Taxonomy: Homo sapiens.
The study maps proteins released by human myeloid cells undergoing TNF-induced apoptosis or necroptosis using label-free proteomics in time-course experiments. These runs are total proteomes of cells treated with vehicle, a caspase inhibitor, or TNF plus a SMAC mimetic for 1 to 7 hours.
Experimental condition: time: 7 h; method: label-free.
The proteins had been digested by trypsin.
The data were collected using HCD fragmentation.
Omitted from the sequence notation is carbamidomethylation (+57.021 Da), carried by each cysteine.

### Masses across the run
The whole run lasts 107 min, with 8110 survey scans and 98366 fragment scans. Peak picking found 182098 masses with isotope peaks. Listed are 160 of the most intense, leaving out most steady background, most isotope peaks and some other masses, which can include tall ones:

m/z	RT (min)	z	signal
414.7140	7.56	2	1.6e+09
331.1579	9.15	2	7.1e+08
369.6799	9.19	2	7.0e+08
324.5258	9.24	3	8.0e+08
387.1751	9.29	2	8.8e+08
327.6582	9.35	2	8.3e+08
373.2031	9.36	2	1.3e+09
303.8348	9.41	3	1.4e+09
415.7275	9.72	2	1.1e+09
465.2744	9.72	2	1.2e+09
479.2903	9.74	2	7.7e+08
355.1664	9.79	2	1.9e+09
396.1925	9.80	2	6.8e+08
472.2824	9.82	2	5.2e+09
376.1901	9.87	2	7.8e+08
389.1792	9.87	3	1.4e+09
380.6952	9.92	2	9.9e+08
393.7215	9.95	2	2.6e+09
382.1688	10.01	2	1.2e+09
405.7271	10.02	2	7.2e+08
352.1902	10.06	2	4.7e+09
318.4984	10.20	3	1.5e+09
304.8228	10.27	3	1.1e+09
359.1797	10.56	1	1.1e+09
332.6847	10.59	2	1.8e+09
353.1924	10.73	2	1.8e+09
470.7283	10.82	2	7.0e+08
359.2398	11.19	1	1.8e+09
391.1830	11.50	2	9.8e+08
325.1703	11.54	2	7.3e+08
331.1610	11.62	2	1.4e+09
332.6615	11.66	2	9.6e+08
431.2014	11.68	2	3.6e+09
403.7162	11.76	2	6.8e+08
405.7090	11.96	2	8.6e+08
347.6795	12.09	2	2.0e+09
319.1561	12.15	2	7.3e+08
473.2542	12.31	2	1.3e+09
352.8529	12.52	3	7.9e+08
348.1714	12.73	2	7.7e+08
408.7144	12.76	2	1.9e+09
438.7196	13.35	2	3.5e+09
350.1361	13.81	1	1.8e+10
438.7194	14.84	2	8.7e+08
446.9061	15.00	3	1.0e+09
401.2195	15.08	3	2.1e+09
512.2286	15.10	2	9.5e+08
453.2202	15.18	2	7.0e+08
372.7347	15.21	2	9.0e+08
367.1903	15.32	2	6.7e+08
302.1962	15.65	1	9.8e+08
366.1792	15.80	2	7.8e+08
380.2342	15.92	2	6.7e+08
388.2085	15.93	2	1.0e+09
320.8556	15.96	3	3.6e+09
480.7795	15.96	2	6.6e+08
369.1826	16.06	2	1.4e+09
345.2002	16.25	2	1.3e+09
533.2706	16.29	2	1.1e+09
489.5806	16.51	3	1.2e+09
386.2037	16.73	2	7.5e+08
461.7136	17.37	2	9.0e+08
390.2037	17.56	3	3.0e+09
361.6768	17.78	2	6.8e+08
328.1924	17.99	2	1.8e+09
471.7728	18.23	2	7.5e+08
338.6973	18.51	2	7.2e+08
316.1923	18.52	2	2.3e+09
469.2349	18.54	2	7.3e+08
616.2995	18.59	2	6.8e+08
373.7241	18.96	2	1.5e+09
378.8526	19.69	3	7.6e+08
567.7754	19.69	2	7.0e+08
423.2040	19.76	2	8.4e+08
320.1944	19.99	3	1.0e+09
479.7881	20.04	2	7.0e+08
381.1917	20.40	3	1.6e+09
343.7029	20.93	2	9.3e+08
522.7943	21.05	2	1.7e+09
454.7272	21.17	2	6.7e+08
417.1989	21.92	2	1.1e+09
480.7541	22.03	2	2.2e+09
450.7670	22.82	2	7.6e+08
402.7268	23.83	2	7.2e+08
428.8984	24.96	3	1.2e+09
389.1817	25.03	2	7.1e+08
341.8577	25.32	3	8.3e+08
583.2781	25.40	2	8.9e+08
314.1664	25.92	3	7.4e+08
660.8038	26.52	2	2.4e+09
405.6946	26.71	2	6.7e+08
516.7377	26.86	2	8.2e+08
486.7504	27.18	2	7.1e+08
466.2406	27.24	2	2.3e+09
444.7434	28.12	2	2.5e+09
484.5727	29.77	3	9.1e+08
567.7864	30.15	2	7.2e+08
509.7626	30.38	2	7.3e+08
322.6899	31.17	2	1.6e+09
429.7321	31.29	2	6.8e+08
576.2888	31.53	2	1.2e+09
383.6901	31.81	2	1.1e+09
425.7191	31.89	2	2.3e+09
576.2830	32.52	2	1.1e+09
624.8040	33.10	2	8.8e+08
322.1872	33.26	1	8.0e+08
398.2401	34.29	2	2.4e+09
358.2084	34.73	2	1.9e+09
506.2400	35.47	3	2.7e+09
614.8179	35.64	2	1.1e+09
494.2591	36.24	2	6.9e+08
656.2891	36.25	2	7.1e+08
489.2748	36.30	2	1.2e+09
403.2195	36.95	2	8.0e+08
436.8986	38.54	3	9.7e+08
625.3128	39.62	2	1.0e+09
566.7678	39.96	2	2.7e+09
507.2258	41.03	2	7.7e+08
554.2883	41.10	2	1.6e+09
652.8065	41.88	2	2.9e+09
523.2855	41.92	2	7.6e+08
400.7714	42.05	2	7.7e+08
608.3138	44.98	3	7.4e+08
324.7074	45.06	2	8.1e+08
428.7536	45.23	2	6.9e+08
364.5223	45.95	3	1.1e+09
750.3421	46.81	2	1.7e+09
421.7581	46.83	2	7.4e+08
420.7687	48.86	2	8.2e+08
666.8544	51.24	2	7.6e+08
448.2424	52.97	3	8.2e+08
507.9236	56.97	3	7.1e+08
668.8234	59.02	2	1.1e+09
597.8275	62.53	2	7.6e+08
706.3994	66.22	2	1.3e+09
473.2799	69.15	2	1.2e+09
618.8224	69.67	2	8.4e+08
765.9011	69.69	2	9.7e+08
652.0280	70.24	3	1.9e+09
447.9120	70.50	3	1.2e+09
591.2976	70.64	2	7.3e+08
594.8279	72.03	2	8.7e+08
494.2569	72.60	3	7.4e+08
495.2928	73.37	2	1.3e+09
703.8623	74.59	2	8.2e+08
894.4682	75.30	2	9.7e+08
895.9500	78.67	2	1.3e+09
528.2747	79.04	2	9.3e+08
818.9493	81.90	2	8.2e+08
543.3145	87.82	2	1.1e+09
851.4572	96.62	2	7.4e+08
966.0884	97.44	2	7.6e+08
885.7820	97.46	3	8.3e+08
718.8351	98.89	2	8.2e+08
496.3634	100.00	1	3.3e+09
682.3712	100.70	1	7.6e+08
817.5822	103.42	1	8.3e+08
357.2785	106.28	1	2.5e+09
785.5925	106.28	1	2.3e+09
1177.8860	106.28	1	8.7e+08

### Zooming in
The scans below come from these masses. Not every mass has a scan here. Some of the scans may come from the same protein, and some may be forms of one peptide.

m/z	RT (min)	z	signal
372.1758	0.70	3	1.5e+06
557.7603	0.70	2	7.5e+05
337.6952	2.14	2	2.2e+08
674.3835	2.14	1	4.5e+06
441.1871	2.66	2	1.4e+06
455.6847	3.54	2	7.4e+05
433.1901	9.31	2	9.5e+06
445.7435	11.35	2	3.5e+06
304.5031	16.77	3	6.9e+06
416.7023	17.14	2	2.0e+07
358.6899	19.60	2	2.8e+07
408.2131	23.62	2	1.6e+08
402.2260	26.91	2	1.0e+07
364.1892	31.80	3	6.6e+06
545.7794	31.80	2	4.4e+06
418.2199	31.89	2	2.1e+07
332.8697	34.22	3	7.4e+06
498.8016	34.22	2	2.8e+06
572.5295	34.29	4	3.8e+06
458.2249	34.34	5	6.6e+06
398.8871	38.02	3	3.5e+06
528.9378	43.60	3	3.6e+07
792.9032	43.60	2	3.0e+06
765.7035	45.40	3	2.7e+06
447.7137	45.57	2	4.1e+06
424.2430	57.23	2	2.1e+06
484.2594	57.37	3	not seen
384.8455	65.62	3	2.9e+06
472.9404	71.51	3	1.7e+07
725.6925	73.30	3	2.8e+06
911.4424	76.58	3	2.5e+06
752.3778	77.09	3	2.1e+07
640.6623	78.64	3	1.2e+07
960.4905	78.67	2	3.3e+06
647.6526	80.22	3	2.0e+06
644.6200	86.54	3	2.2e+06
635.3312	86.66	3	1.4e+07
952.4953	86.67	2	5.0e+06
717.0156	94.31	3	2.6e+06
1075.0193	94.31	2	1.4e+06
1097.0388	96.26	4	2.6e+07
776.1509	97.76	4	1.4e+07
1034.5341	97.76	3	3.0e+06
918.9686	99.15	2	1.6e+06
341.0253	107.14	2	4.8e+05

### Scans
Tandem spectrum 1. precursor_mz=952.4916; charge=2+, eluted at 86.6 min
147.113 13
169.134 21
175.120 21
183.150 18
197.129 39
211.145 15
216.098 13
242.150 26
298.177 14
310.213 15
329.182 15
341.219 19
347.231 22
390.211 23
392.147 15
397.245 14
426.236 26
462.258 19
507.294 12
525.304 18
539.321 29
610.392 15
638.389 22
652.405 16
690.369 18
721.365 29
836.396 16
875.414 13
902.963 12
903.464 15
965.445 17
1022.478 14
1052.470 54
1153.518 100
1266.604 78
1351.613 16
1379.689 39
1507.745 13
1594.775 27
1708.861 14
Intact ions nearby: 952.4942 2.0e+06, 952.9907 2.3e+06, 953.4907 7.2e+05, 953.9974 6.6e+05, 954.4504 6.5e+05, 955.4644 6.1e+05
Explained peaks: 175.120 is y1, 390.211 is y3, 721.365 is y6, 836.396 is y7, 965.445 is y8, 1052.470 is y9, 1153.518 is y10, 1266.604 is y11, 1379.689 is y12, 1507.745 is y13, 1594.775 is y14, 902.963 is y16^2+, 197.129 is b2, 310.213 is b3, 397.245 is b4, 525.304 is b5, 638.389 is b6, 507.294 is b5-H2O, 169.134 is a2, 610.392 is a6, 183.150 is internal PL-CO, 211.145 is internal PL, 216.098 is internal SQ, 242.150 is internal QL, 298.177 is internal PLS, 329.182 is internal LSQ, 426.236 is internal PLSQ, 539.321 is internal PLSQL, 652.405 is internal PLSQLL, 903.464 is y16^2+ isotope
Top hit: VPLSQLLTSEDMTVSQR
Assignment confidence: 99%

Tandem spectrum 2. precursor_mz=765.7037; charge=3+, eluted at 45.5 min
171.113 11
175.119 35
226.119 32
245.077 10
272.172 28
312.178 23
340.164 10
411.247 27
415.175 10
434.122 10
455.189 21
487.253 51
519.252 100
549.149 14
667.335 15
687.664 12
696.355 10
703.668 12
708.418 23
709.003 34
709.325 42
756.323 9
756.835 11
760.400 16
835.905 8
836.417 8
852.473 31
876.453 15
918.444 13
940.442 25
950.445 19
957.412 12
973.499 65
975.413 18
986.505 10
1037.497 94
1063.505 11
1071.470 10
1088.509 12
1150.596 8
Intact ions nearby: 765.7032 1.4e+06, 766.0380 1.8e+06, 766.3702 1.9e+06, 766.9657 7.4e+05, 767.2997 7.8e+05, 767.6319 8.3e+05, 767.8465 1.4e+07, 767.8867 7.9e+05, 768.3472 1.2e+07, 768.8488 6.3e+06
Explained peaks: 175.119 is y1, 696.355 is y5, 940.442 is y7, 1037.497 is y8, 519.252 is y8^2+, 835.905 is y14^2+, 950.445 is y16^2+, 709.003 is y18^3+, 171.113 is b2, 340.164 is y5-NH3^2+, 973.499 is y8-CH4SO, 487.253 is y8-CH4SO^2+, 918.444 is y16-CH4SO^2+, 455.189 is internal PQND
Top hit: VAPQNDSFGTQLPPM[+15.9949]HQQQR
Assignment confidence: 90%

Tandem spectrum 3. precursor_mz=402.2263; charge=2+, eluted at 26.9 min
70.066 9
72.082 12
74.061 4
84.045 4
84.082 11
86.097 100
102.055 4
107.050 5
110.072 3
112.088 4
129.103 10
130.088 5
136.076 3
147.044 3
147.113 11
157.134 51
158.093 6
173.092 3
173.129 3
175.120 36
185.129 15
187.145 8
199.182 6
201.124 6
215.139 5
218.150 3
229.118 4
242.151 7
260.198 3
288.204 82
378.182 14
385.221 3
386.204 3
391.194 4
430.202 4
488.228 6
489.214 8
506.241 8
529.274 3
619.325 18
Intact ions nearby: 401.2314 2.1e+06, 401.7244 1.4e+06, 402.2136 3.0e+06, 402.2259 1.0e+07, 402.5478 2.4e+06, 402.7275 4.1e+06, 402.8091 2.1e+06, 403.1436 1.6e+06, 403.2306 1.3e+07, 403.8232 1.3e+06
Explained peaks: 147.113 is y1, 218.150 is y2, 378.182 is y3, 506.241 is y4, 619.325 is y5, 185.129 is b2, 129.103 is y1-H2O, 130.088 is y1-NH3, 201.124 is y2-NH3, 488.228 is y4-H2O, 489.214 is y4-NH3, 157.134 is a2, 242.151 is internal IQ, 84.045 is Imm-Q-NH3, 84.082 is Imm-K-NH3, 86.097 is Imm-L/I
Top hit: ALIQCAK
Assignment confidence: 90%

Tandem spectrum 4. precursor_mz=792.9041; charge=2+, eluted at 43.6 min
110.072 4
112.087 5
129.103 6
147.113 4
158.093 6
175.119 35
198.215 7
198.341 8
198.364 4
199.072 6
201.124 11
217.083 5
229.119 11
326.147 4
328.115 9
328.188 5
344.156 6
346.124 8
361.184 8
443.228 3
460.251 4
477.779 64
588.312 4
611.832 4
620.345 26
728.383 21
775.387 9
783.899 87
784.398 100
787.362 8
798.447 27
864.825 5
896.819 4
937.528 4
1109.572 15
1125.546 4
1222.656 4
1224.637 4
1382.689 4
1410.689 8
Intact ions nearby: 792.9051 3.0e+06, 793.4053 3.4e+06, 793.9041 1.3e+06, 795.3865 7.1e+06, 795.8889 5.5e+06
Explained peaks: 175.119 is y1, 361.184 is y3, 460.251 is y4, 588.312 is y5, 798.447 is y7, 477.779 is y8^2+, 620.345 is y11^2+, 728.383 is y13^2+, 217.083 is b2, 346.124 is b3, 787.362 is b7, 1125.546 is b10, 1224.637 is b11, 1410.689 is b13, 158.093 is y1-NH3, 344.156 is y3-NH3, 443.228 is y4-NH3, 937.528 is y8-NH3, 1109.572 is y10-NH3, 1222.656 is y11-NH3, 611.832 is y11-NH3^2+, 199.072 is b2-H2O, 328.115 is b3-H2O, 1382.689 is a13, 783.899 is precursor-H2O^2+, 784.398 is precursor-NH3^2+, 112.087 is Imm-R-NH3
Top hit: ESELGDRPLQVGER
Assignment confidence: 99%

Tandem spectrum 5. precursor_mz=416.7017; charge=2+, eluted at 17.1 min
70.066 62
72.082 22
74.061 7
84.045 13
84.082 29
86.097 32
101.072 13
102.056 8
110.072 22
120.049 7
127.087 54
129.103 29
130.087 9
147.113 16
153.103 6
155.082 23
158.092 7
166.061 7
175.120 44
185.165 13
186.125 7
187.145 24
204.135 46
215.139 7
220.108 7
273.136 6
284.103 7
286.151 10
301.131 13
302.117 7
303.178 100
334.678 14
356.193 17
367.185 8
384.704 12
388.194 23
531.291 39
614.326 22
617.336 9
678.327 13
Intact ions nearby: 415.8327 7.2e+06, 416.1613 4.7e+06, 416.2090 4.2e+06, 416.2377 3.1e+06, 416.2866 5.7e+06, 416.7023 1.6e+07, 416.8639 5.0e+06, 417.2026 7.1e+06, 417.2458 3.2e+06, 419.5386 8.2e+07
Explained peaks: 175.120 is y1, 303.178 is y2, 531.291 is y4, 678.327 is y5, 388.194 is y6^2+, 155.082 is b2, 302.117 is b3, 158.092 is y1-NH3, 286.151 is y2-NH3, 614.326 is y5-CH4SO, 356.193 is y6-CH4SO^2+, 127.087 is a2, 384.704 is precursor-CH4SO^2+, 70.066 is Imm-P, 84.045 is Imm-Q-NH3, 86.097 is Imm-L/I, 101.072 is Imm-Q
Top hit: GPM[+15.9949]LDQR
Assignment confidence: 70%
Other possibilities: GPM[+15.9949]IDQR, 25%
The sequence fits with Ile and with Leu.

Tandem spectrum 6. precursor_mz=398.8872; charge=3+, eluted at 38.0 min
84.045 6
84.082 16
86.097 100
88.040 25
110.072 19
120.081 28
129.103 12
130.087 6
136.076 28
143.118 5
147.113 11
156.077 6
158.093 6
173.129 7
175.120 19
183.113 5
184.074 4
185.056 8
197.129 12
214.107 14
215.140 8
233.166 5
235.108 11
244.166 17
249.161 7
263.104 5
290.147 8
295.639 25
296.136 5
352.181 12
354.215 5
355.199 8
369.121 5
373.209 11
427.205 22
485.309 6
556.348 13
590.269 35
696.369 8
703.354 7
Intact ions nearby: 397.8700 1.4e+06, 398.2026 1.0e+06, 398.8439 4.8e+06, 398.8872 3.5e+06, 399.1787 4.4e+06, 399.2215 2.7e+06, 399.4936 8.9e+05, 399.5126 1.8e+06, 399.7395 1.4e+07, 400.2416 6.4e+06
Explained peaks: 147.113 is y1, 373.209 is y3, 696.369 is y6, 129.103 is y1-H2O, 130.087 is y1-NH3, 355.199 is y3-H2O, 84.045 is Imm-E-H2O, 84.082 is Imm-K-NH3, 86.097 is Imm-L/I, 110.072 is Imm-H
Top hit: LNASLSVHPEK
Assignment confidence: 90%

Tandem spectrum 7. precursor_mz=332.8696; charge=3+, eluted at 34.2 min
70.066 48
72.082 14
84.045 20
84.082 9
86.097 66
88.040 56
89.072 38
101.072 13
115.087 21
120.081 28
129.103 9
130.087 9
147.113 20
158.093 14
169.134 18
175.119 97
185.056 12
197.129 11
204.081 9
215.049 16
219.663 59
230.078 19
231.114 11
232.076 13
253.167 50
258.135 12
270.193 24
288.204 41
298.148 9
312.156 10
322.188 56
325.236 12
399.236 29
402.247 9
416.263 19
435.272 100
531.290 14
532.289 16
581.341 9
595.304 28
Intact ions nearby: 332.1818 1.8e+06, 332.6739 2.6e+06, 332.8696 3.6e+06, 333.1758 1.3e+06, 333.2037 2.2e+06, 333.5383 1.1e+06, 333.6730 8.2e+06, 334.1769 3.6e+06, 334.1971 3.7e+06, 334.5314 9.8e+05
Explained peaks: 175.119 is y1, 288.204 is y2, 416.263 is y3, 531.290 is y4, 270.193 is b2, 581.341 is b5, 158.093 is y1-NH3, 399.236 is y3-NH3, 253.167 is b2-NH3, 312.156 is internal PVD, 70.066 is Imm-P, 72.082 is Imm-V, 84.045 is Imm-Q-NH3, 86.097 is Imm-L/I, 88.040 is Imm-D, 101.072 is Imm-Q
Top hit: LRPVDQLR
Assignment confidence: 99%

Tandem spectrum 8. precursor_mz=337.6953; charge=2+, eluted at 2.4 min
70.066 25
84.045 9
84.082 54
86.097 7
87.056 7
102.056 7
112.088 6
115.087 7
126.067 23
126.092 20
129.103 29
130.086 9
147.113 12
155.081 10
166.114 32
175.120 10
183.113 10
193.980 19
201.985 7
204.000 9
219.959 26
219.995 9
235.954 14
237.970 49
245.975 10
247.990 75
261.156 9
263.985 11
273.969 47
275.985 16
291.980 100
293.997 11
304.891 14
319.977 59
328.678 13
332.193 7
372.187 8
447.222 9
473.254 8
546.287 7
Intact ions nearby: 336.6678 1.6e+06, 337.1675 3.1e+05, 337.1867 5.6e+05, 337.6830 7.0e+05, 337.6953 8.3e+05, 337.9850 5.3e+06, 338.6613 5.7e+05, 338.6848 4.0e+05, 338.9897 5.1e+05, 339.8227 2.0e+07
Explained peaks: 147.113 is y1, 261.156 is y3, 332.193 is y4, 447.222 is y5, 546.287 is y6, 129.103 is y1-H2O, 130.086 is y1-NH3, 84.082 is Imm-K-NH3
Top hit: KVDAGGK
Assignment confidence: 90%

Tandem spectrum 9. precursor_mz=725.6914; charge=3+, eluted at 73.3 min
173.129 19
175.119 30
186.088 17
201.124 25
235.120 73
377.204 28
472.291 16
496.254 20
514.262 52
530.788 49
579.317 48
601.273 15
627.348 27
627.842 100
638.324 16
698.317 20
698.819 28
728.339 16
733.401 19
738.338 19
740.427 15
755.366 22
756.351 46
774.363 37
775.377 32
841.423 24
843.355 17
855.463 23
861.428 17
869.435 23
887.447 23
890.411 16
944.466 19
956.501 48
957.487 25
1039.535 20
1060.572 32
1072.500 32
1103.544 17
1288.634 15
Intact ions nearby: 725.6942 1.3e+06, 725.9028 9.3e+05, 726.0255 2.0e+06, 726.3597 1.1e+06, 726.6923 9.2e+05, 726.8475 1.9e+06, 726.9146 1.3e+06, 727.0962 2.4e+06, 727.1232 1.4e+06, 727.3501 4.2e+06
Explained peaks: 377.204 is y3, 514.262 is y4, 627.348 is y5, 740.427 is y6, 855.463 is y7, 956.501 is y8, 1103.544 is y9, 1288.634 is y11, 235.120 is b2, 774.363 is b7, 887.447 is b8, 944.466 is b9, 496.254 is y4-H2O, 756.351 is b7-H2O, 869.435 is b8-H2O, 601.273 is b11-H2O^2+, 173.129 is internal SI-CO, 186.088 is internal GQ, 201.124 is internal SI
Top hit: HPGFFTSIGQM[+15.9949]TDLIHTEK
Assignment confidence: 99%

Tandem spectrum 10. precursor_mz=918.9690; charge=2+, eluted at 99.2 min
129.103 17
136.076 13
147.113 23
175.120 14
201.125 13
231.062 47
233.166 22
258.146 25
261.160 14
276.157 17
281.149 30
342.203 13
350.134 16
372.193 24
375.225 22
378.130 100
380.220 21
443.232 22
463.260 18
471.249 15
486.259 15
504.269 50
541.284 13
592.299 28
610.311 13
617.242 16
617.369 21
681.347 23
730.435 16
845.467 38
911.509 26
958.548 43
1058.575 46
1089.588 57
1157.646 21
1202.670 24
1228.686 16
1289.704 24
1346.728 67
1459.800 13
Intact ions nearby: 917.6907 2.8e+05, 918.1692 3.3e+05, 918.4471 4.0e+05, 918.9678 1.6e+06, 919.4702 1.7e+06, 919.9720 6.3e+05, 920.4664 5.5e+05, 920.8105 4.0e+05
Explained peaks: 147.113 is y1, 276.157 is y2, 375.225 is y3, 504.269 is y4, 730.435 is y6, 845.467 is y7, 958.548 is y8, 1089.588 is y9, 1202.670 is y10, 1289.704 is y11, 1346.728 is y12, 1459.800 is y13, 231.062 is b2, 378.130 is b3, 129.103 is y1-H2O, 258.146 is y2-H2O, 486.259 is y4-H2O, 350.134 is a3, 201.125 is internal SL, 233.166 is internal FL-CO, 261.160 is internal FL, 342.203 is internal IDL, 471.249 is internal DLIE
Top hit: DDFLGSLMIDLIEVEK
Assignment confidence: 99%

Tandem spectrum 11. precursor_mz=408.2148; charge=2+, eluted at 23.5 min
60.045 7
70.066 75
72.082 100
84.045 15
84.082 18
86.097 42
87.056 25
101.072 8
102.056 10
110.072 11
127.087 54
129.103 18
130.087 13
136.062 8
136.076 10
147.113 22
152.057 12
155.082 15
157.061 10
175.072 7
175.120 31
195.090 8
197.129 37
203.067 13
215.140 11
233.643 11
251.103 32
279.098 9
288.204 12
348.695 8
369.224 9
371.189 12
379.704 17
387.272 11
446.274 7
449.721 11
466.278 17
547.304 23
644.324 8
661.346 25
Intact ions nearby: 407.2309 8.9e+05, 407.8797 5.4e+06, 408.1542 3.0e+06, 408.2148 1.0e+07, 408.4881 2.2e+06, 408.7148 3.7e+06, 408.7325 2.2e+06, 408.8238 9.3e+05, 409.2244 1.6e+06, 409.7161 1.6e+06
Explained peaks: 175.120 is y1, 288.204 is y2, 387.272 is y3, 547.304 is y4, 661.346 is y5, 379.704 is y6^2+, 155.082 is b2, 644.324 is y5-NH3, 371.189 is y6-NH3^2+, 127.087 is a2, 70.066 is Imm-P, 72.082 is Imm-V, 86.097 is Imm-L/I, 87.056 is Imm-N
Top hit: GPNCVIR
Assignment confidence: 99%

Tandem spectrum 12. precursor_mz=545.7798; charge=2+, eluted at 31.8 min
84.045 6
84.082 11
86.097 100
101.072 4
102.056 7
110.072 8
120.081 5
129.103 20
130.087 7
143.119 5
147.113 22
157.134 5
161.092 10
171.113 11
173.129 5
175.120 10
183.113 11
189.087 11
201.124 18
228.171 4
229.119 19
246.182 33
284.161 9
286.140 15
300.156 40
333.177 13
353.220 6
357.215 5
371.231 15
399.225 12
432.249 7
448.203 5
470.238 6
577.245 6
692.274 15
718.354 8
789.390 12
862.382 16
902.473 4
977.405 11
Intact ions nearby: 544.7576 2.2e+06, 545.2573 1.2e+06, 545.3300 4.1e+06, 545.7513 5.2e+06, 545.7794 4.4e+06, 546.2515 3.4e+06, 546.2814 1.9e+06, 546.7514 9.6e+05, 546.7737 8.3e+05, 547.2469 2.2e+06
Explained peaks: 147.113 is y1, 333.177 is y3, 470.238 is y4, 718.354 is y6, 789.390 is y7, 902.473 is y8, 189.087 is b2, 129.103 is y1-H2O, 130.087 is y1-NH3, 284.161 is b3-H2O, 161.092 is a2, 173.129 is internal SL-CO, 183.113 is internal SL-H2O, 201.124 is internal SL, 84.045 is Imm-E-H2O, 84.082 is Imm-K-NH3, 86.097 is Imm-L/I, 102.056 is Imm-E, 110.072 is Imm-H, 120.081 is Imm-F
Top hit: TSLATFHEGK
Assignment confidence: 99%
Probable second peptide in the scan: LDGLDEDGEK (2+), giving 229.119 is b2, 286.140 is b3, 399.225 is b4, 448.203 is y4, 577.245 is y5, 692.274 is y6, 862.382 is y8, 977.405 is y9

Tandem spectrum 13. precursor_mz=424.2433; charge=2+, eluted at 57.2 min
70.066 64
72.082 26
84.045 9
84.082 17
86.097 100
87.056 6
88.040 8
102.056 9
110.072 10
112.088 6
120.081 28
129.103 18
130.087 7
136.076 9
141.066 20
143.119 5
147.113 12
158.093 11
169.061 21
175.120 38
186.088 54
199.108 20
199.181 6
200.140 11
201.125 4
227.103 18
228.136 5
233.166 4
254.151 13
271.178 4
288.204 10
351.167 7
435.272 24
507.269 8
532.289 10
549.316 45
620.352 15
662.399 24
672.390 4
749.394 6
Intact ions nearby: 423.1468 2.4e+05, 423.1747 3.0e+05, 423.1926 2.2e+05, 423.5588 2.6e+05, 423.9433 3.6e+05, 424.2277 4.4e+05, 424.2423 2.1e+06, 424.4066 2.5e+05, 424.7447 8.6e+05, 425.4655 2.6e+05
Explained peaks: 175.120 is y1, 288.204 is y2, 435.272 is y3, 549.316 is y4, 662.399 is y5, 186.088 is b2, 532.289 is y4-NH3, 169.061 is b2-NH3, 158.093 is a2, 271.178 is a3, 200.140 is internal NI-CO, 228.136 is internal NI, 86.097 is Imm-L/I, 87.056 is Imm-N, 112.088 is Imm-R-NH3, 120.081 is Imm-F
Top hit: ANINFLR
Assignment confidence: 99%

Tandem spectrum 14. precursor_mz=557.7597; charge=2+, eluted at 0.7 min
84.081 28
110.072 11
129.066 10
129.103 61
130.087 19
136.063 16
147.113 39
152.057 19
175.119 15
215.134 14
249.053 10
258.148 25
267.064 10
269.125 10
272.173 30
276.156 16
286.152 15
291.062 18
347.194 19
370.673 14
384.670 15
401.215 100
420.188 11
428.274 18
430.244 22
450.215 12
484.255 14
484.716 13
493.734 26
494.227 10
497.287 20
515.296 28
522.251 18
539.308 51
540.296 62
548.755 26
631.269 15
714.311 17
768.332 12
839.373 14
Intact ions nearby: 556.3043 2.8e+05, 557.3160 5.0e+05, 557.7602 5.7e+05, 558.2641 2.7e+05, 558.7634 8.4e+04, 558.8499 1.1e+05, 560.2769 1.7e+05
Explained peaks: 147.113 is y1, 276.156 is y2, 347.194 is y3, 484.255 is y4, 714.311 is y6, 450.215 is y8^2+, 493.734 is y9^2+, 522.251 is y10^2+, 129.066 is b2, 401.215 is b5, 631.269 is b7, 768.332 is b8, 384.670 is b8^2+, 839.373 is b9, 420.188 is b9^2+, 484.716 is b10^2+, 129.103 is y1-H2O, 130.087 is y1-NH3, 258.148 is y2-H2O, 548.755 is precursor-H2O^2+, 84.081 is Imm-K-NH3, 110.072 is Imm-H
Top hit: AGSGKN[+0.9840]DHAEK
Assignment confidence: 95%

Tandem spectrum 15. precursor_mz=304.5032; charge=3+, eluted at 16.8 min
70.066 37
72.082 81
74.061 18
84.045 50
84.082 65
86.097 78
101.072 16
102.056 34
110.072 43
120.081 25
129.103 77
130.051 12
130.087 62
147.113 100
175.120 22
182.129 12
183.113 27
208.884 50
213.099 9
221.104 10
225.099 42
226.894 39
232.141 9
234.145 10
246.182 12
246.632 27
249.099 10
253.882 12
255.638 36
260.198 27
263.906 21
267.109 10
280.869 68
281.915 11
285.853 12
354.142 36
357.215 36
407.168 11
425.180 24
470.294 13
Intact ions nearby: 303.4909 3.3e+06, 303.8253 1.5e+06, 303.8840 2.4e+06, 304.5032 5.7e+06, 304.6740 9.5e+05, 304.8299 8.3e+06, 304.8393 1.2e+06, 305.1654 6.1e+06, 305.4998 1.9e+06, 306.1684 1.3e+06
Explained peaks: 147.113 is y1, 74.061 is y1^2+, 246.182 is y2, 425.180 is b4, 129.103 is y1-H2O, 130.087 is y1-NH3, 357.215 is y3-NH3, 470.294 is y4-NH3, 407.168 is b4-H2O, 72.082 is Imm-V, 84.045 is Imm-E-H2O, 84.082 is Imm-K-NH3, 86.097 is Imm-L/I, 101.072 is Imm-Q, 102.056 is Imm-E, 110.072 is Imm-H
Top hit: GEHTLQVK
Assignment confidence: 90%

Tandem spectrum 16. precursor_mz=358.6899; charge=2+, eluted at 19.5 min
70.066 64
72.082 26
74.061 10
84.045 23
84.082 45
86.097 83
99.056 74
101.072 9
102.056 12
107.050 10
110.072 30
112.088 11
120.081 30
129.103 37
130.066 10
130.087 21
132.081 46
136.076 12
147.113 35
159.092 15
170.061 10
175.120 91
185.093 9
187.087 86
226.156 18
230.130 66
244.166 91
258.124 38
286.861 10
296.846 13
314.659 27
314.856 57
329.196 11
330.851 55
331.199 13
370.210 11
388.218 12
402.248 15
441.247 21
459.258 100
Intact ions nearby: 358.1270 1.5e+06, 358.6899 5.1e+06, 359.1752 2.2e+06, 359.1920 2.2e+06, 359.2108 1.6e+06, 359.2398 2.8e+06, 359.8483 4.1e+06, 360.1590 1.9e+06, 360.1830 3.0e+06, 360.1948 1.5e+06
Explained peaks: 147.113 is y1, 244.166 is y2, 331.199 is y3, 388.218 is y4, 459.258 is y5, 230.130 is y5^2+, 258.124 is b2, 129.103 is y1-H2O, 130.087 is y1-NH3, 226.156 is y2-H2O, 370.210 is y4-H2O, 441.247 is y5-H2O, 314.659 is y6-NH3^2+, 70.066 is Imm-P, 84.082 is Imm-K-NH3, 159.092 is Imm-W
Top hit: AWAGSPK
Assignment confidence: 99%

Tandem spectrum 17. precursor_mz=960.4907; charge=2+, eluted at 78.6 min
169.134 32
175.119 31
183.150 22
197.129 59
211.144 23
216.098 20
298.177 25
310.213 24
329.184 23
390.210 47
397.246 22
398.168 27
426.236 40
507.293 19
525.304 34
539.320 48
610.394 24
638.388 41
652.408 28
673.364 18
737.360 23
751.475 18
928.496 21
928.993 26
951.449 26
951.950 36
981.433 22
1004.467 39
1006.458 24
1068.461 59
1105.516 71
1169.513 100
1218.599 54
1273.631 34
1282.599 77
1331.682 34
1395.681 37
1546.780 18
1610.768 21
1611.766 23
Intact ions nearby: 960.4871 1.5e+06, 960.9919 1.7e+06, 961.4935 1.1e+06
Relative to scan 1, this peptide measures about 16.00 Da heavier. The peaks in common include scan 1's b2, b3, b4, b5, b6, y1 and y3. Moved by the same mass: that scan's y6 to 737.360, y8 to 981.433, y9 to 1068.461, y10 to 1169.513, y11 to 1282.599.
Explained peaks: 175.119 is y1, 390.210 is y3, 737.360 is y6, 981.433 is y8, 1068.461 is y9, 1169.513 is y10, 1282.599 is y11, 1395.681 is y12, 1610.768 is y14, 197.129 is b2, 310.213 is b3, 397.246 is b4, 525.304 is b5, 638.388 is b6, 751.475 is b7, 673.364 is y6-CH4SO, 1004.467 is y9-CH4SO, 1105.516 is y10-CH4SO, 1218.599 is y11-CH4SO, 1331.682 is y12-CH4SO, 1546.780 is y14-CH4SO, 507.293 is b5-H2O, 169.134 is a2, 610.394 is a6, 928.496 is precursor-CH4SO^2+, 183.150 is internal PL-CO, 211.144 is internal PL, 216.098 is internal SQ, 298.177 is internal PLS, 329.184 is internal LSQ, 426.236 is internal PLSQ, 539.320 is internal PLSQL, 652.408 is internal PLSQLL, 928.993 is precursor-CH4SO^2+ isotope, 1611.766 is y14 isotope
Top hit: VPLSQLLTSEDM[+15.9949]TVSQR
Assignment confidence: 99%

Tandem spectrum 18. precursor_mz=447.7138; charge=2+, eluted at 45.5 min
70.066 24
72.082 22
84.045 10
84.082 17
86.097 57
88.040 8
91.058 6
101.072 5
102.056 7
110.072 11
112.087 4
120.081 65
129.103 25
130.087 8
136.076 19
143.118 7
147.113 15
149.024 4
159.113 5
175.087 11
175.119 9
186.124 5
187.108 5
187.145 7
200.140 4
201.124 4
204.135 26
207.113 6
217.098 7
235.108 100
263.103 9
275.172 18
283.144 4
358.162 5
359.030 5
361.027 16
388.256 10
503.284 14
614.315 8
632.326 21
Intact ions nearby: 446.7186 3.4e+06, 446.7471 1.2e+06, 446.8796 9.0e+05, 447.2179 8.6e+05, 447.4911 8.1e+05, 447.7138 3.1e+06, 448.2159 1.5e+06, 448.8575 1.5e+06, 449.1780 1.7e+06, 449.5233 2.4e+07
Explained peaks: 147.113 is y1, 204.135 is y2, 275.172 is y3, 388.256 is y4, 503.284 is y5, 632.326 is y6, 263.103 is b2, 129.103 is y1-H2O, 130.087 is y1-NH3, 186.124 is y2-H2O, 187.108 is y2-NH3, 614.315 is y6-H2O, 88.040 is a1, 235.108 is a2, 358.162 is internal EDL, 84.045 is Imm-E-H2O, 84.082 is Imm-K-NH3, 86.097 is Imm-L/I, 102.056 is Imm-E, 120.081 is Imm-F
Top hit: DFEDLAGK
Assignment confidence: 99%

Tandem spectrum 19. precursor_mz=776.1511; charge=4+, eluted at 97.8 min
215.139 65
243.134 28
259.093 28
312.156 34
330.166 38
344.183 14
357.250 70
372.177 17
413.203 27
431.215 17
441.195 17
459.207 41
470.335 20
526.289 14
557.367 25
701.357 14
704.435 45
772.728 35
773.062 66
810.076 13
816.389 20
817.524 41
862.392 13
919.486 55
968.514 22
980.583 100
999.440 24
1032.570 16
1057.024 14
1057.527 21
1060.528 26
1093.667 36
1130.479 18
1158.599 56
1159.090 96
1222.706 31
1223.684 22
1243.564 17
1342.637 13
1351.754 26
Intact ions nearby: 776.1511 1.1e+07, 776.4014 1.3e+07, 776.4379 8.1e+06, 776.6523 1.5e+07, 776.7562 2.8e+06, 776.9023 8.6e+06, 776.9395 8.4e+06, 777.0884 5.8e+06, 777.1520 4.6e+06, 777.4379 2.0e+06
Explained peaks: 999.440 is y9, 1130.479 is y10, 1243.564 is y11, 1342.637 is y12, 1060.528 is y19^2+, 1158.599 is y21^2+, 772.728 is y21^3+, 215.139 is b2, 344.183 is b3, 431.215 is b4, 413.203 is b4-H2O, 526.289 is b5-H2O, 773.062 is y21^3+ isotope
Top hit: TIESILEPVAQQISHLVIMHEEGEVDGK
Assignment confidence: 90%
Probable second peptide in the scan: SLEEIYLFSLPIK (2+), giving 330.166 is b3, 357.250 is y3, 459.207 is b4, 470.335 is y4, 557.367 is y5, 704.435 is y6, 817.524 is y7, 980.583 is y8, 1093.667 is y9, 1222.706 is y10, 1351.754 is y11

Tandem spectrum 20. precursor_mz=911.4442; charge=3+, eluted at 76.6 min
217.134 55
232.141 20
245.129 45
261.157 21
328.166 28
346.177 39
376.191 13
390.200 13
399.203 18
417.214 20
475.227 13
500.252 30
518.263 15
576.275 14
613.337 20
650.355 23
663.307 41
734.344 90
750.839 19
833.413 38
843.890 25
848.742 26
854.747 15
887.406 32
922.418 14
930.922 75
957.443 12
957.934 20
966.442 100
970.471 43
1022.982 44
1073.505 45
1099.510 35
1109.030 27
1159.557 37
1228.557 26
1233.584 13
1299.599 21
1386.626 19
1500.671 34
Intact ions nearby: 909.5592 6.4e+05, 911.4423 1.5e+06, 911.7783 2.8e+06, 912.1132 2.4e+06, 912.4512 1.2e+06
Explained peaks: 232.141 is y2, 475.227 is y4, 576.275 is y5, 663.307 is y6, 734.344 is y7, 833.413 is y8, 417.214 is y8^2+, 970.471 is y9, 1099.510 is y10, 1228.557 is y11, 1299.599 is y12, 1386.626 is y13, 1500.671 is y14, 750.839 is y14^2+, 843.890 is y16^2+, 887.406 is y17^2+, 930.922 is y18^2+, 966.442 is y19^2+, 1022.982 is y20^2+, 1073.505 is y21^2+, 1109.030 is y22^2+, 1159.557 is y23^2+, 854.747 is y25^3+, 957.443 is y19-H2O^2+, 957.934 is y19-NH3^2+, 217.134 is internal PF-CO, 245.129 is internal PF, 328.166 is internal PFT-H2O, 346.177 is internal PFT, 518.263 is internal PFTAT
Top hit: GIPFTATLASSSVNSAEEHVASTNEGR
Assignment confidence: 99%

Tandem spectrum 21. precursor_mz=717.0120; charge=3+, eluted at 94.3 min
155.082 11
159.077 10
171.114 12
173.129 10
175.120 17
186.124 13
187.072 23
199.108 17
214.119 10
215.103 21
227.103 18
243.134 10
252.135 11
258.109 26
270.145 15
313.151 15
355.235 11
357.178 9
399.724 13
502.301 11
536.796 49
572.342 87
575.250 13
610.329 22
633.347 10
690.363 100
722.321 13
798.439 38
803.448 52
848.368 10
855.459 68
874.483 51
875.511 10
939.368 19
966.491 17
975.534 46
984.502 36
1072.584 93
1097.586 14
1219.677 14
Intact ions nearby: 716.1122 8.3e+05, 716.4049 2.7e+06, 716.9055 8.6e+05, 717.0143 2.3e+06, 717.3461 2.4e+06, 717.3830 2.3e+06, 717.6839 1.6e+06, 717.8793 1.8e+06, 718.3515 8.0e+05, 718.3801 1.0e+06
Explained peaks: 572.342 is y5, 798.439 is y7, 399.724 is y7^2+, 855.459 is y8, 984.502 is y9, 1097.586 is y10, 187.072 is b2, 258.109 is b3, 357.178 is b4, 575.250 is b6, 722.321 is b7, 939.368 is b9, 966.491 is y9-H2O, 159.077 is a2, 313.151 is internal PSQ
Top hit: DAAVM[+15.9949]AFGCILEGPEPSQLK
Assignment confidence: 99%

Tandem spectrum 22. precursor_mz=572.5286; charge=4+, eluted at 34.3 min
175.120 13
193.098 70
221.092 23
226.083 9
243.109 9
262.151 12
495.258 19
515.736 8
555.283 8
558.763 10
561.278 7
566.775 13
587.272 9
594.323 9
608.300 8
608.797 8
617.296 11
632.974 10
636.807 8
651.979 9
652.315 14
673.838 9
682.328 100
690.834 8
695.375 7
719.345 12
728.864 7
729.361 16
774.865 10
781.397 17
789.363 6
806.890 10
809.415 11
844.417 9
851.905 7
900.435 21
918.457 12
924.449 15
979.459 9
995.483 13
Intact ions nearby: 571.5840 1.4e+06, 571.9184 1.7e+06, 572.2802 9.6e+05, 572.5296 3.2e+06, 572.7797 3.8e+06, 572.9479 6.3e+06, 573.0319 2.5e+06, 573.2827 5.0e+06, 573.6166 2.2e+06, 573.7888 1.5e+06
Explained peaks: 175.120 is y1, 262.151 is y2, 682.328 is y6, 781.397 is y7, 918.457 is y8, 690.834 is y12^2+, 719.345 is y13^2+, 900.435 is y16^2+, 651.979 is y18^3+, 221.092 is b2, 632.974 is b18^3+, 774.865 is y14-NH3^2+, 193.098 is a2, 652.315 is y18^3+ isotope
Top hit: GYLGPPHQGPPMHHVPGHESR
Assignment confidence: 99%

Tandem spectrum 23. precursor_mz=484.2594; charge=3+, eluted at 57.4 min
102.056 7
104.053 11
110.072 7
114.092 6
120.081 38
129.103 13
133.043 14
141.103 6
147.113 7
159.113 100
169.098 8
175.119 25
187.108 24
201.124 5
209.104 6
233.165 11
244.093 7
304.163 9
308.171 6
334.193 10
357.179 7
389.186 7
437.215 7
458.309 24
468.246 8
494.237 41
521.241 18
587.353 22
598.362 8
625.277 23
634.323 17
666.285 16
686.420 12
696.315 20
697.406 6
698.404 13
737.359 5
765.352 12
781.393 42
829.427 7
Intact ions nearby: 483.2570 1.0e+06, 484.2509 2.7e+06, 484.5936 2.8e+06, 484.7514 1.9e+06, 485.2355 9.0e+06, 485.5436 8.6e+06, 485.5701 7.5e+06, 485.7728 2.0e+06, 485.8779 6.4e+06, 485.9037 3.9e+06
Explained peaks: 175.119 is y1, 458.309 is y4, 587.353 is y5, 686.420 is y6, 209.104 is b2, 308.171 is b3, 437.215 is b4, 494.237 is b5, 666.285 is b7, 765.352 is b8, 737.359 is a8, 102.056 is Imm-E, 110.072 is Imm-H
Top hit: AHVEGDGVVEGIIR
Assignment confidence: 99%

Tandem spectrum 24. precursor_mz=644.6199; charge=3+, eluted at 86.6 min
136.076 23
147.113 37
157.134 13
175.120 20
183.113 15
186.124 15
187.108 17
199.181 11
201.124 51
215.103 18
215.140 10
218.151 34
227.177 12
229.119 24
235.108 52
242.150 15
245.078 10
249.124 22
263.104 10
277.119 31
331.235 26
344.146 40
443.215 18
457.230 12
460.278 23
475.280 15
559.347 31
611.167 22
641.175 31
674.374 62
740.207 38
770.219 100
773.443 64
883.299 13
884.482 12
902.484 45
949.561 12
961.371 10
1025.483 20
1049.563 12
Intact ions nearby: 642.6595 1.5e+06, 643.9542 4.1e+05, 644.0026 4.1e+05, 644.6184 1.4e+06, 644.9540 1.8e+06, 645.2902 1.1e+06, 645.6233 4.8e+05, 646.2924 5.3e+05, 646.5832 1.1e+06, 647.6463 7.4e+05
Explained peaks: 147.113 is y1, 218.151 is y2, 331.235 is y3, 460.278 is y4, 559.347 is y5, 674.374 is y6, 773.443 is y7, 902.484 is y8, 1049.563 is y9, 242.150 is b2, 641.175 is b6, 770.219 is b7, 883.299 is b8, 201.124 is y2-NH3, 884.482 is y8-H2O, 187.108 is internal VD-CO, 215.103 is internal VD, 229.119 is internal EV, 249.124 is internal FE-CO, 277.119 is internal FE, 344.146 is internal EVD, 443.215 is internal EVDV, 457.230 is internal DVEI
Top hit: LQSSDGEIFEVDVEIAK with an iron(III) ion in place of three protons (+52.911 Da) (unlocalised)
Assignment confidence: 90%

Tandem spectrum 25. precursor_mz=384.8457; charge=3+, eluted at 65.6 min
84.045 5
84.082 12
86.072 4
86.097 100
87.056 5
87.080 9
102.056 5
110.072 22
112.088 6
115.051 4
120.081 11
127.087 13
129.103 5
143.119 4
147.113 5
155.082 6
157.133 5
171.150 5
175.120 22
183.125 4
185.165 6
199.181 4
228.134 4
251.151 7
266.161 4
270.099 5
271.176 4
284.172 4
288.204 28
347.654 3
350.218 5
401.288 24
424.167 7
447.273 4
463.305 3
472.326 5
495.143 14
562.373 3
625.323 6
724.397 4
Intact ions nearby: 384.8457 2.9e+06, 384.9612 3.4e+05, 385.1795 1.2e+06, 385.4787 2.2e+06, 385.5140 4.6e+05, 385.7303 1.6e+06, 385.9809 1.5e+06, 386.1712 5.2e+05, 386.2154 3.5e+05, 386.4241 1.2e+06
Explained peaks: 175.120 is y1, 288.204 is y2, 401.288 is y3, 472.326 is y4, 115.051 is b2, 228.134 is b3, 495.143 is b5, 271.176 is y2-NH3, 87.056 is a2, 84.045 is Imm-E-H2O, 86.097 is Imm-L/I, 102.056 is Imm-E, 112.088 is Imm-R-NH3
Top hit: GGIVDEGALLR with an iron(III) ion in place of three protons (+52.911 Da) (unlocalised)
Assignment confidence: 90%

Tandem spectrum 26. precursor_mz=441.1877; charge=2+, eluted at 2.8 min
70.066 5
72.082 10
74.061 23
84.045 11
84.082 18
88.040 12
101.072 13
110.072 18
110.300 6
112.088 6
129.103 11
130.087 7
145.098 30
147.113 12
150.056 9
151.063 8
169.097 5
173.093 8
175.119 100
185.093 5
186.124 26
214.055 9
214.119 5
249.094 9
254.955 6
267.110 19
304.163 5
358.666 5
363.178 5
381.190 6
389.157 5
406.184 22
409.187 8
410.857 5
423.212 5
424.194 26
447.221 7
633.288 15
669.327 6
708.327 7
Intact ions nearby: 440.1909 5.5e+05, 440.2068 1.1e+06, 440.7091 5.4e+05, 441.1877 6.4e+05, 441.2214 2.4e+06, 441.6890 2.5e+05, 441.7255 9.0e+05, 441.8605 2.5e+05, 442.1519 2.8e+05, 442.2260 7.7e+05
Explained peaks: 147.113 is y1, 447.221 is y4, 633.288 is y6, 249.094 is b2, 129.103 is y1-H2O, 130.087 is y1-NH3, 185.093 is b2-CH4SO, 74.061 is a1, 409.187 is precursor-CH4SO^2+, 84.045 is Imm-E-H2O, 84.082 is Imm-K-NH3, 88.040 is Imm-D
Top hit: TM[+15.9949]ADGNEK
Assignment confidence: 90%

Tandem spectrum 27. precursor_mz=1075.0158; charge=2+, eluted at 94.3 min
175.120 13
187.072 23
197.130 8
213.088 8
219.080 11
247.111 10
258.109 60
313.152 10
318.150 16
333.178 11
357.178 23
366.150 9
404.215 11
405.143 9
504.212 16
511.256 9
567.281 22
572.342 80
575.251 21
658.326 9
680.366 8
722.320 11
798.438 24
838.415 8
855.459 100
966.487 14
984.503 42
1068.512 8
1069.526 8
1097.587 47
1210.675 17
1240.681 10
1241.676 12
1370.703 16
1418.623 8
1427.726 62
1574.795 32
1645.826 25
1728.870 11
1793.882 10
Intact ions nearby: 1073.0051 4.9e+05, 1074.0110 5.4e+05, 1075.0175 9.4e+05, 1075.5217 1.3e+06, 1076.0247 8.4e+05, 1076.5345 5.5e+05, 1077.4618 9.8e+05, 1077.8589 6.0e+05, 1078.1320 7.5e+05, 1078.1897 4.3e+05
Same neutral mass as scan 21, in a different charge state and at about the same time. Shared peaks include that scan's b4, b6, b7, y5, y7, y8, y9 and y10.
Explained peaks: 572.342 is y5, 798.438 is y7, 855.459 is y8, 984.503 is y9, 1097.587 is y10, 1210.675 is y11, 1370.703 is y12, 1427.726 is y13, 1574.795 is y14, 1645.826 is y15, 187.072 is b2, 258.109 is b3, 357.178 is b4, 504.212 is b5, 575.251 is b6, 722.320 is b7, 966.487 is y9-H2O, 1728.870 is y16-CH4SO, 511.256 is b6-CH4SO, 658.326 is b7-CH4SO, 219.080 is internal M[+15.9949]A, 247.111 is internal VM[+15.9949], 313.152 is internal PSQ, 318.150 is internal AVM[+15.9949], 366.150 is internal M[+15.9949]AF
Top hit: DAAVM[+15.9949]AFGCILEGPEPSQLK
Assignment confidence: 99%

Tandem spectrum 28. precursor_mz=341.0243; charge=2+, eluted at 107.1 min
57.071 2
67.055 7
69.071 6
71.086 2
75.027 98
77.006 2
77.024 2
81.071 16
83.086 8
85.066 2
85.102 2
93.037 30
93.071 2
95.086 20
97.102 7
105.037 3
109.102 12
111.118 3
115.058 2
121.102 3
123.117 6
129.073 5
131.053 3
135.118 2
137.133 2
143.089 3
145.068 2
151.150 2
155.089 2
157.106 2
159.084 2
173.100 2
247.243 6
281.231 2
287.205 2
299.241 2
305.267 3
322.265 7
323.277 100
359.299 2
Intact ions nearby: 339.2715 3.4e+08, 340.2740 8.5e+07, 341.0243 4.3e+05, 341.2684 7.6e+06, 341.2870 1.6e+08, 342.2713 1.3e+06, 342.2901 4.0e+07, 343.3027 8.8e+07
Explained peaks: no assignments
Top hit: none found

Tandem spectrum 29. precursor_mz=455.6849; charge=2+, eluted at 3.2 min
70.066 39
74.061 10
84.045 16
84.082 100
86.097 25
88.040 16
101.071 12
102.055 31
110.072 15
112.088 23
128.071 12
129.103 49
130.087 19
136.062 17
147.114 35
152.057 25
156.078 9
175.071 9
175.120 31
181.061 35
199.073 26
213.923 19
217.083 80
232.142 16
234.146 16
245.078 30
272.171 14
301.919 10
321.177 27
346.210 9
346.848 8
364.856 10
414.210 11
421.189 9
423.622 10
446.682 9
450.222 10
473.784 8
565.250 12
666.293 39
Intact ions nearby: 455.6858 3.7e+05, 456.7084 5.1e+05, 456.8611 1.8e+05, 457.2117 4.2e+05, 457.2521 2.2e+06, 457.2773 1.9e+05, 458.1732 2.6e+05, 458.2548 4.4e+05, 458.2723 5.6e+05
Explained peaks: 147.114 is y1, 234.146 is y2, 321.177 is y3, 450.222 is y4, 565.250 is y5, 666.293 is y6, 245.078 is b2, 129.103 is y1-H2O, 130.087 is y1-NH3, 88.040 is a1, 217.083 is a2, 446.682 is precursor-H2O^2+, 74.061 is Imm-T, 84.045 is Imm-E-H2O, 84.082 is Imm-K-NH3, 102.055 is Imm-E
Top hit: DETDESSK
Assignment confidence: 99%

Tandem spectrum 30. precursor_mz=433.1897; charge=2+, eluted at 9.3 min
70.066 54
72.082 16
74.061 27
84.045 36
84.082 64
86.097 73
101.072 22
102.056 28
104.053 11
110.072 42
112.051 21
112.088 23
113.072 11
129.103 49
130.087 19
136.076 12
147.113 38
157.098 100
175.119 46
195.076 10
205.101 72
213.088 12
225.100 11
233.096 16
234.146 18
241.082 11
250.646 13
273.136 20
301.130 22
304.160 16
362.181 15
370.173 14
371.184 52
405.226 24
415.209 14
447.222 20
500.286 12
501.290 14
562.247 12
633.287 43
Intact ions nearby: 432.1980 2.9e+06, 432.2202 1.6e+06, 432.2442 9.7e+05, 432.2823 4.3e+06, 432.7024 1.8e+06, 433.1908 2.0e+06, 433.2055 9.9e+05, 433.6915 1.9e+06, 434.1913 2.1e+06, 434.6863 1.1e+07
Compared with scan 26, this peptide measures about 16.00 Da lighter. Recurring here: that scan's y1, y4 and y6. Moved by the same mass: that scan's b2 to 233.096.
Explained peaks: 147.113 is y1, 447.222 is y4, 562.247 is y5, 633.287 is y6, 233.096 is b2, 129.103 is y1-H2O, 130.087 is y1-NH3, 74.061 is a1, 205.101 is a2, 84.045 is Imm-E-H2O, 84.082 is Imm-K-NH3, 102.056 is Imm-E, 104.053 is Imm-M
Top hit: TMADGNEK
Assignment confidence: 99%

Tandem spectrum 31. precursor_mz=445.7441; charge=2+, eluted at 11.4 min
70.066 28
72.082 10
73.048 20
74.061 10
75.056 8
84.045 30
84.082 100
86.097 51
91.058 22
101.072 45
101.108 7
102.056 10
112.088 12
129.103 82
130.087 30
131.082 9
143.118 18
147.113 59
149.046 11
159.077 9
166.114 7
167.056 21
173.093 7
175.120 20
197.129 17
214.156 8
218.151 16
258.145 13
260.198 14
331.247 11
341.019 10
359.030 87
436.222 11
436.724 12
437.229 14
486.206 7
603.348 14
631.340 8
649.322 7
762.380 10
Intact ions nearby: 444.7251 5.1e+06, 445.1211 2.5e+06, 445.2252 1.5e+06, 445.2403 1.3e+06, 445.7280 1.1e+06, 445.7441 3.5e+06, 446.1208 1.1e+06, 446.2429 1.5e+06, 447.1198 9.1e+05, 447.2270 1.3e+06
Explained peaks: 147.113 is y1, 631.340 is y5, 762.380 is y6, 129.103 is y1-H2O, 130.087 is y1-NH3, 258.145 is y2-NH3, 486.206 is b4-NH3, 101.108 is a1, 437.229 is precursor-NH3^2+, 84.045 is Imm-E-H2O, 84.082 is Imm-K-NH3, 86.097 is Imm-L/I, 101.072 is Imm-Q, 102.056 is Imm-E
Top hit: KMENIQK
Assignment confidence: 95%

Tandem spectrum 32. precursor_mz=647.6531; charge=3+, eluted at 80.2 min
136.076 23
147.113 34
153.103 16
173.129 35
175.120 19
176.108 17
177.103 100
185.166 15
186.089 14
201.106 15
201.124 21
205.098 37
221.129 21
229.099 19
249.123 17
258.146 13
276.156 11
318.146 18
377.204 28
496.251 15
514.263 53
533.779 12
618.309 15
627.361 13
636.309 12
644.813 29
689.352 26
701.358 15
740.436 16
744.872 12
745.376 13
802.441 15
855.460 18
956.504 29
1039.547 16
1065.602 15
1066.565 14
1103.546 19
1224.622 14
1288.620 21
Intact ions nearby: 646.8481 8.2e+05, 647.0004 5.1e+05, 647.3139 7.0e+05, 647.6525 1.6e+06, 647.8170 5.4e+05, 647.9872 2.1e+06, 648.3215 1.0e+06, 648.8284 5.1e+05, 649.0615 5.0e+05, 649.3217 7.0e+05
Relative to scan 9, this peptide measures about 234.11 Da lighter. Recurring here: scan 9's y3, y4, y6, y7, y8, y9 and y11.
Explained peaks: 147.113 is y1, 276.156 is y2, 377.204 is y3, 514.263 is y4, 740.436 is y6, 855.460 is y7, 956.504 is y8, 1103.546 is y9, 1288.620 is y11, 644.813 is y11^2+, 701.358 is y12^2+, 744.872 is y13^2+, 205.098 is b2, 258.146 is y2-H2O, 496.251 is y4-H2O, 249.123 is y4-NH3^2+, 1039.547 is y9-CH4SO, 1224.622 is y11-CH4SO, 636.309 is y11-NH3^2+, 177.103 is a2, 173.129 is internal SI-CO, 186.089 is internal GQ, 201.124 is internal SI, 745.376 is y13^2+ isotope
Top hit: GFFTSIGQM[+15.9949]TDLIHTEK
Assignment confidence: 99%

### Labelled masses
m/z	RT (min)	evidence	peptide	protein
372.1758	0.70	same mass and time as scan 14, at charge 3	AGSGKN[+0.9840]DHAEK	RANBP1
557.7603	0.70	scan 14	AGSGKN[+0.9840]DHAEK	RANBP1
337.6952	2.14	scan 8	KVDAGGK	RPL6
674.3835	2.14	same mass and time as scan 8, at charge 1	KVDAGGK	RPL6
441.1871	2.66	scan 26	TM[+15.9949]ADGNEK	YWHAH
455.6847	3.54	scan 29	DETDESSK	THUMPD3
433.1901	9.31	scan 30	TMADGNEK	YWHAH
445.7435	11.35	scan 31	KMENIQK	SMCHD1
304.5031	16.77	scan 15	GEHTLQVK	SMCHD1
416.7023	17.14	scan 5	GPM[+15.9949]LDQR (I or L uncertain)	CSTF2 (or a close relative)
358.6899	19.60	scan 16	AWAGSPK	PHGDH
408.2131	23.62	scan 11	GPNCVIR	SMCHD1
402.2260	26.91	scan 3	ALIQCAK	VCL
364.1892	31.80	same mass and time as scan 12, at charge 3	TSLATFHEGK	WDFY1
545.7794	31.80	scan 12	TSLATFHEGK	WDFY1
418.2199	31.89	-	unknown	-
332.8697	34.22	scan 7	LRPVDQLR	NUP155
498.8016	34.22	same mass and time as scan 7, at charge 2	LRPVDQLR	NUP155
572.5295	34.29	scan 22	GYLGPPHQGPPMHHVPGHESR	CSTF2
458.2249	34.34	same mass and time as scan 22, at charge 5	GYLGPPHQGPPMHHVPGHESR	CSTF2
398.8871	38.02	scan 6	LNASLSVHPEK	KLHDC4
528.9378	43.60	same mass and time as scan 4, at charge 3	ESELGDRPLQVGER	SMCHD1
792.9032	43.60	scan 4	ESELGDRPLQVGER	SMCHD1
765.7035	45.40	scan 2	VAPQNDSFGTQLPPM[+15.9949]HQQQR	a variant or close relative of FUBP1
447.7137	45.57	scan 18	DFEDLAGK	THUMPD3
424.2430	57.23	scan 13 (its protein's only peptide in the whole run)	ANINFLR	POLR3A (rests on one peptide)
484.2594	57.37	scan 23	AHVEGDGVVEGIIR	SMCHD1
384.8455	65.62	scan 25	GGIVDEGALLR and an iron(III) ion in place of three protons (+52.911 Da), position not fixed by the fragments	PHGDH
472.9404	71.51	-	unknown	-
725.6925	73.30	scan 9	HPGFFTSIGQM[+15.9949]TDLIHTEK	P4HA1
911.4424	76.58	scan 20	GIPFTATLASSSVNSAEEHVASTNEGR	ERCC5
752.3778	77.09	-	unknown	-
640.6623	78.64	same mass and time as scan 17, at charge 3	VPLSQLLTSEDM[+15.9949]TVSQR	ESYT2
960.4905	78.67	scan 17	VPLSQLLTSEDM[+15.9949]TVSQR	ESYT2
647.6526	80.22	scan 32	GFFTSIGQM[+15.9949]TDLIHTEK	P4HA1
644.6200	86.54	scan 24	LQSSDGEIFEVDVEIAK plus an iron(III) ion in place of three protons (+52.911 Da), site not determined	SKP1
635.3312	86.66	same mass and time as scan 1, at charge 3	VPLSQLLTSEDMTVSQR	ESYT2
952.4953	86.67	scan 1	VPLSQLLTSEDMTVSQR	ESYT2
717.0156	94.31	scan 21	DAAVM[+15.9949]AFGCILEGPEPSQLK	KPNB1
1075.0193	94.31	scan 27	DAAVM[+15.9949]AFGCILEGPEPSQLK	KPNB1
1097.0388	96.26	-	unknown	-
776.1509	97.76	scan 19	TIESILEPVAQQISHLVIMHEEGEVDGK	VCL
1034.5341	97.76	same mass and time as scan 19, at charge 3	TIESILEPVAQQISHLVIMHEEGEVDGK	VCL
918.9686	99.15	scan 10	DDFLGSLMIDLIEVEK	ESYT2
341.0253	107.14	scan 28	unknown	-

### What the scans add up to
- Scans 1, 10 and 17: 2 peptides of Extended synaptotagmin-2 (ESYT2, A0FGR8). These scans cover residues 466-481 and 618-634 of its 921 residues.
- Scans 3 and 19: 2 peptides of Vinculin (VCL, P18206). These scans cover residues 8-35 and 1014-1020 of its 1134 residues.
- Scans 4, 11, 15, 23 and 31: 5 peptides of Structural maintenance of chromosomes flexible hinge domain-containing protein 1 (SMCHD1, A6NHR9). These scans cover residues 37-50, 415-428, 778-784, 880-886 and 1337-1344 of its 2005 residues.
- Scans 5 and 22: 2 peptides of Cleavage stimulation factor subunit 2 (CSTF2, P33240). These scans cover residues 345-365 and 389-395 of its 577 residues. 1 of the peptides could also come from a close relative.
- Scans 9 and 32: 2 peptides of Prolyl 4-hydroxylase subunit alpha-1 (P4HA1, P13674). These scans cover residues 18-36 of its 534 residues.
- Scans 16 and 25: 2 peptides of D-3-phosphoglycerate dehydrogenase (PHGDH, O43175). These scans cover residues 237-247 and 345-351 of its 533 residues.
- Scans 18 and 29: 2 peptides of tRNA (guanine(6)-N(2))-methyltransferase THUMP3 (THUMPD3, Q9BV44). These scans cover residues 116-123 and 210-217 of its 507 residues.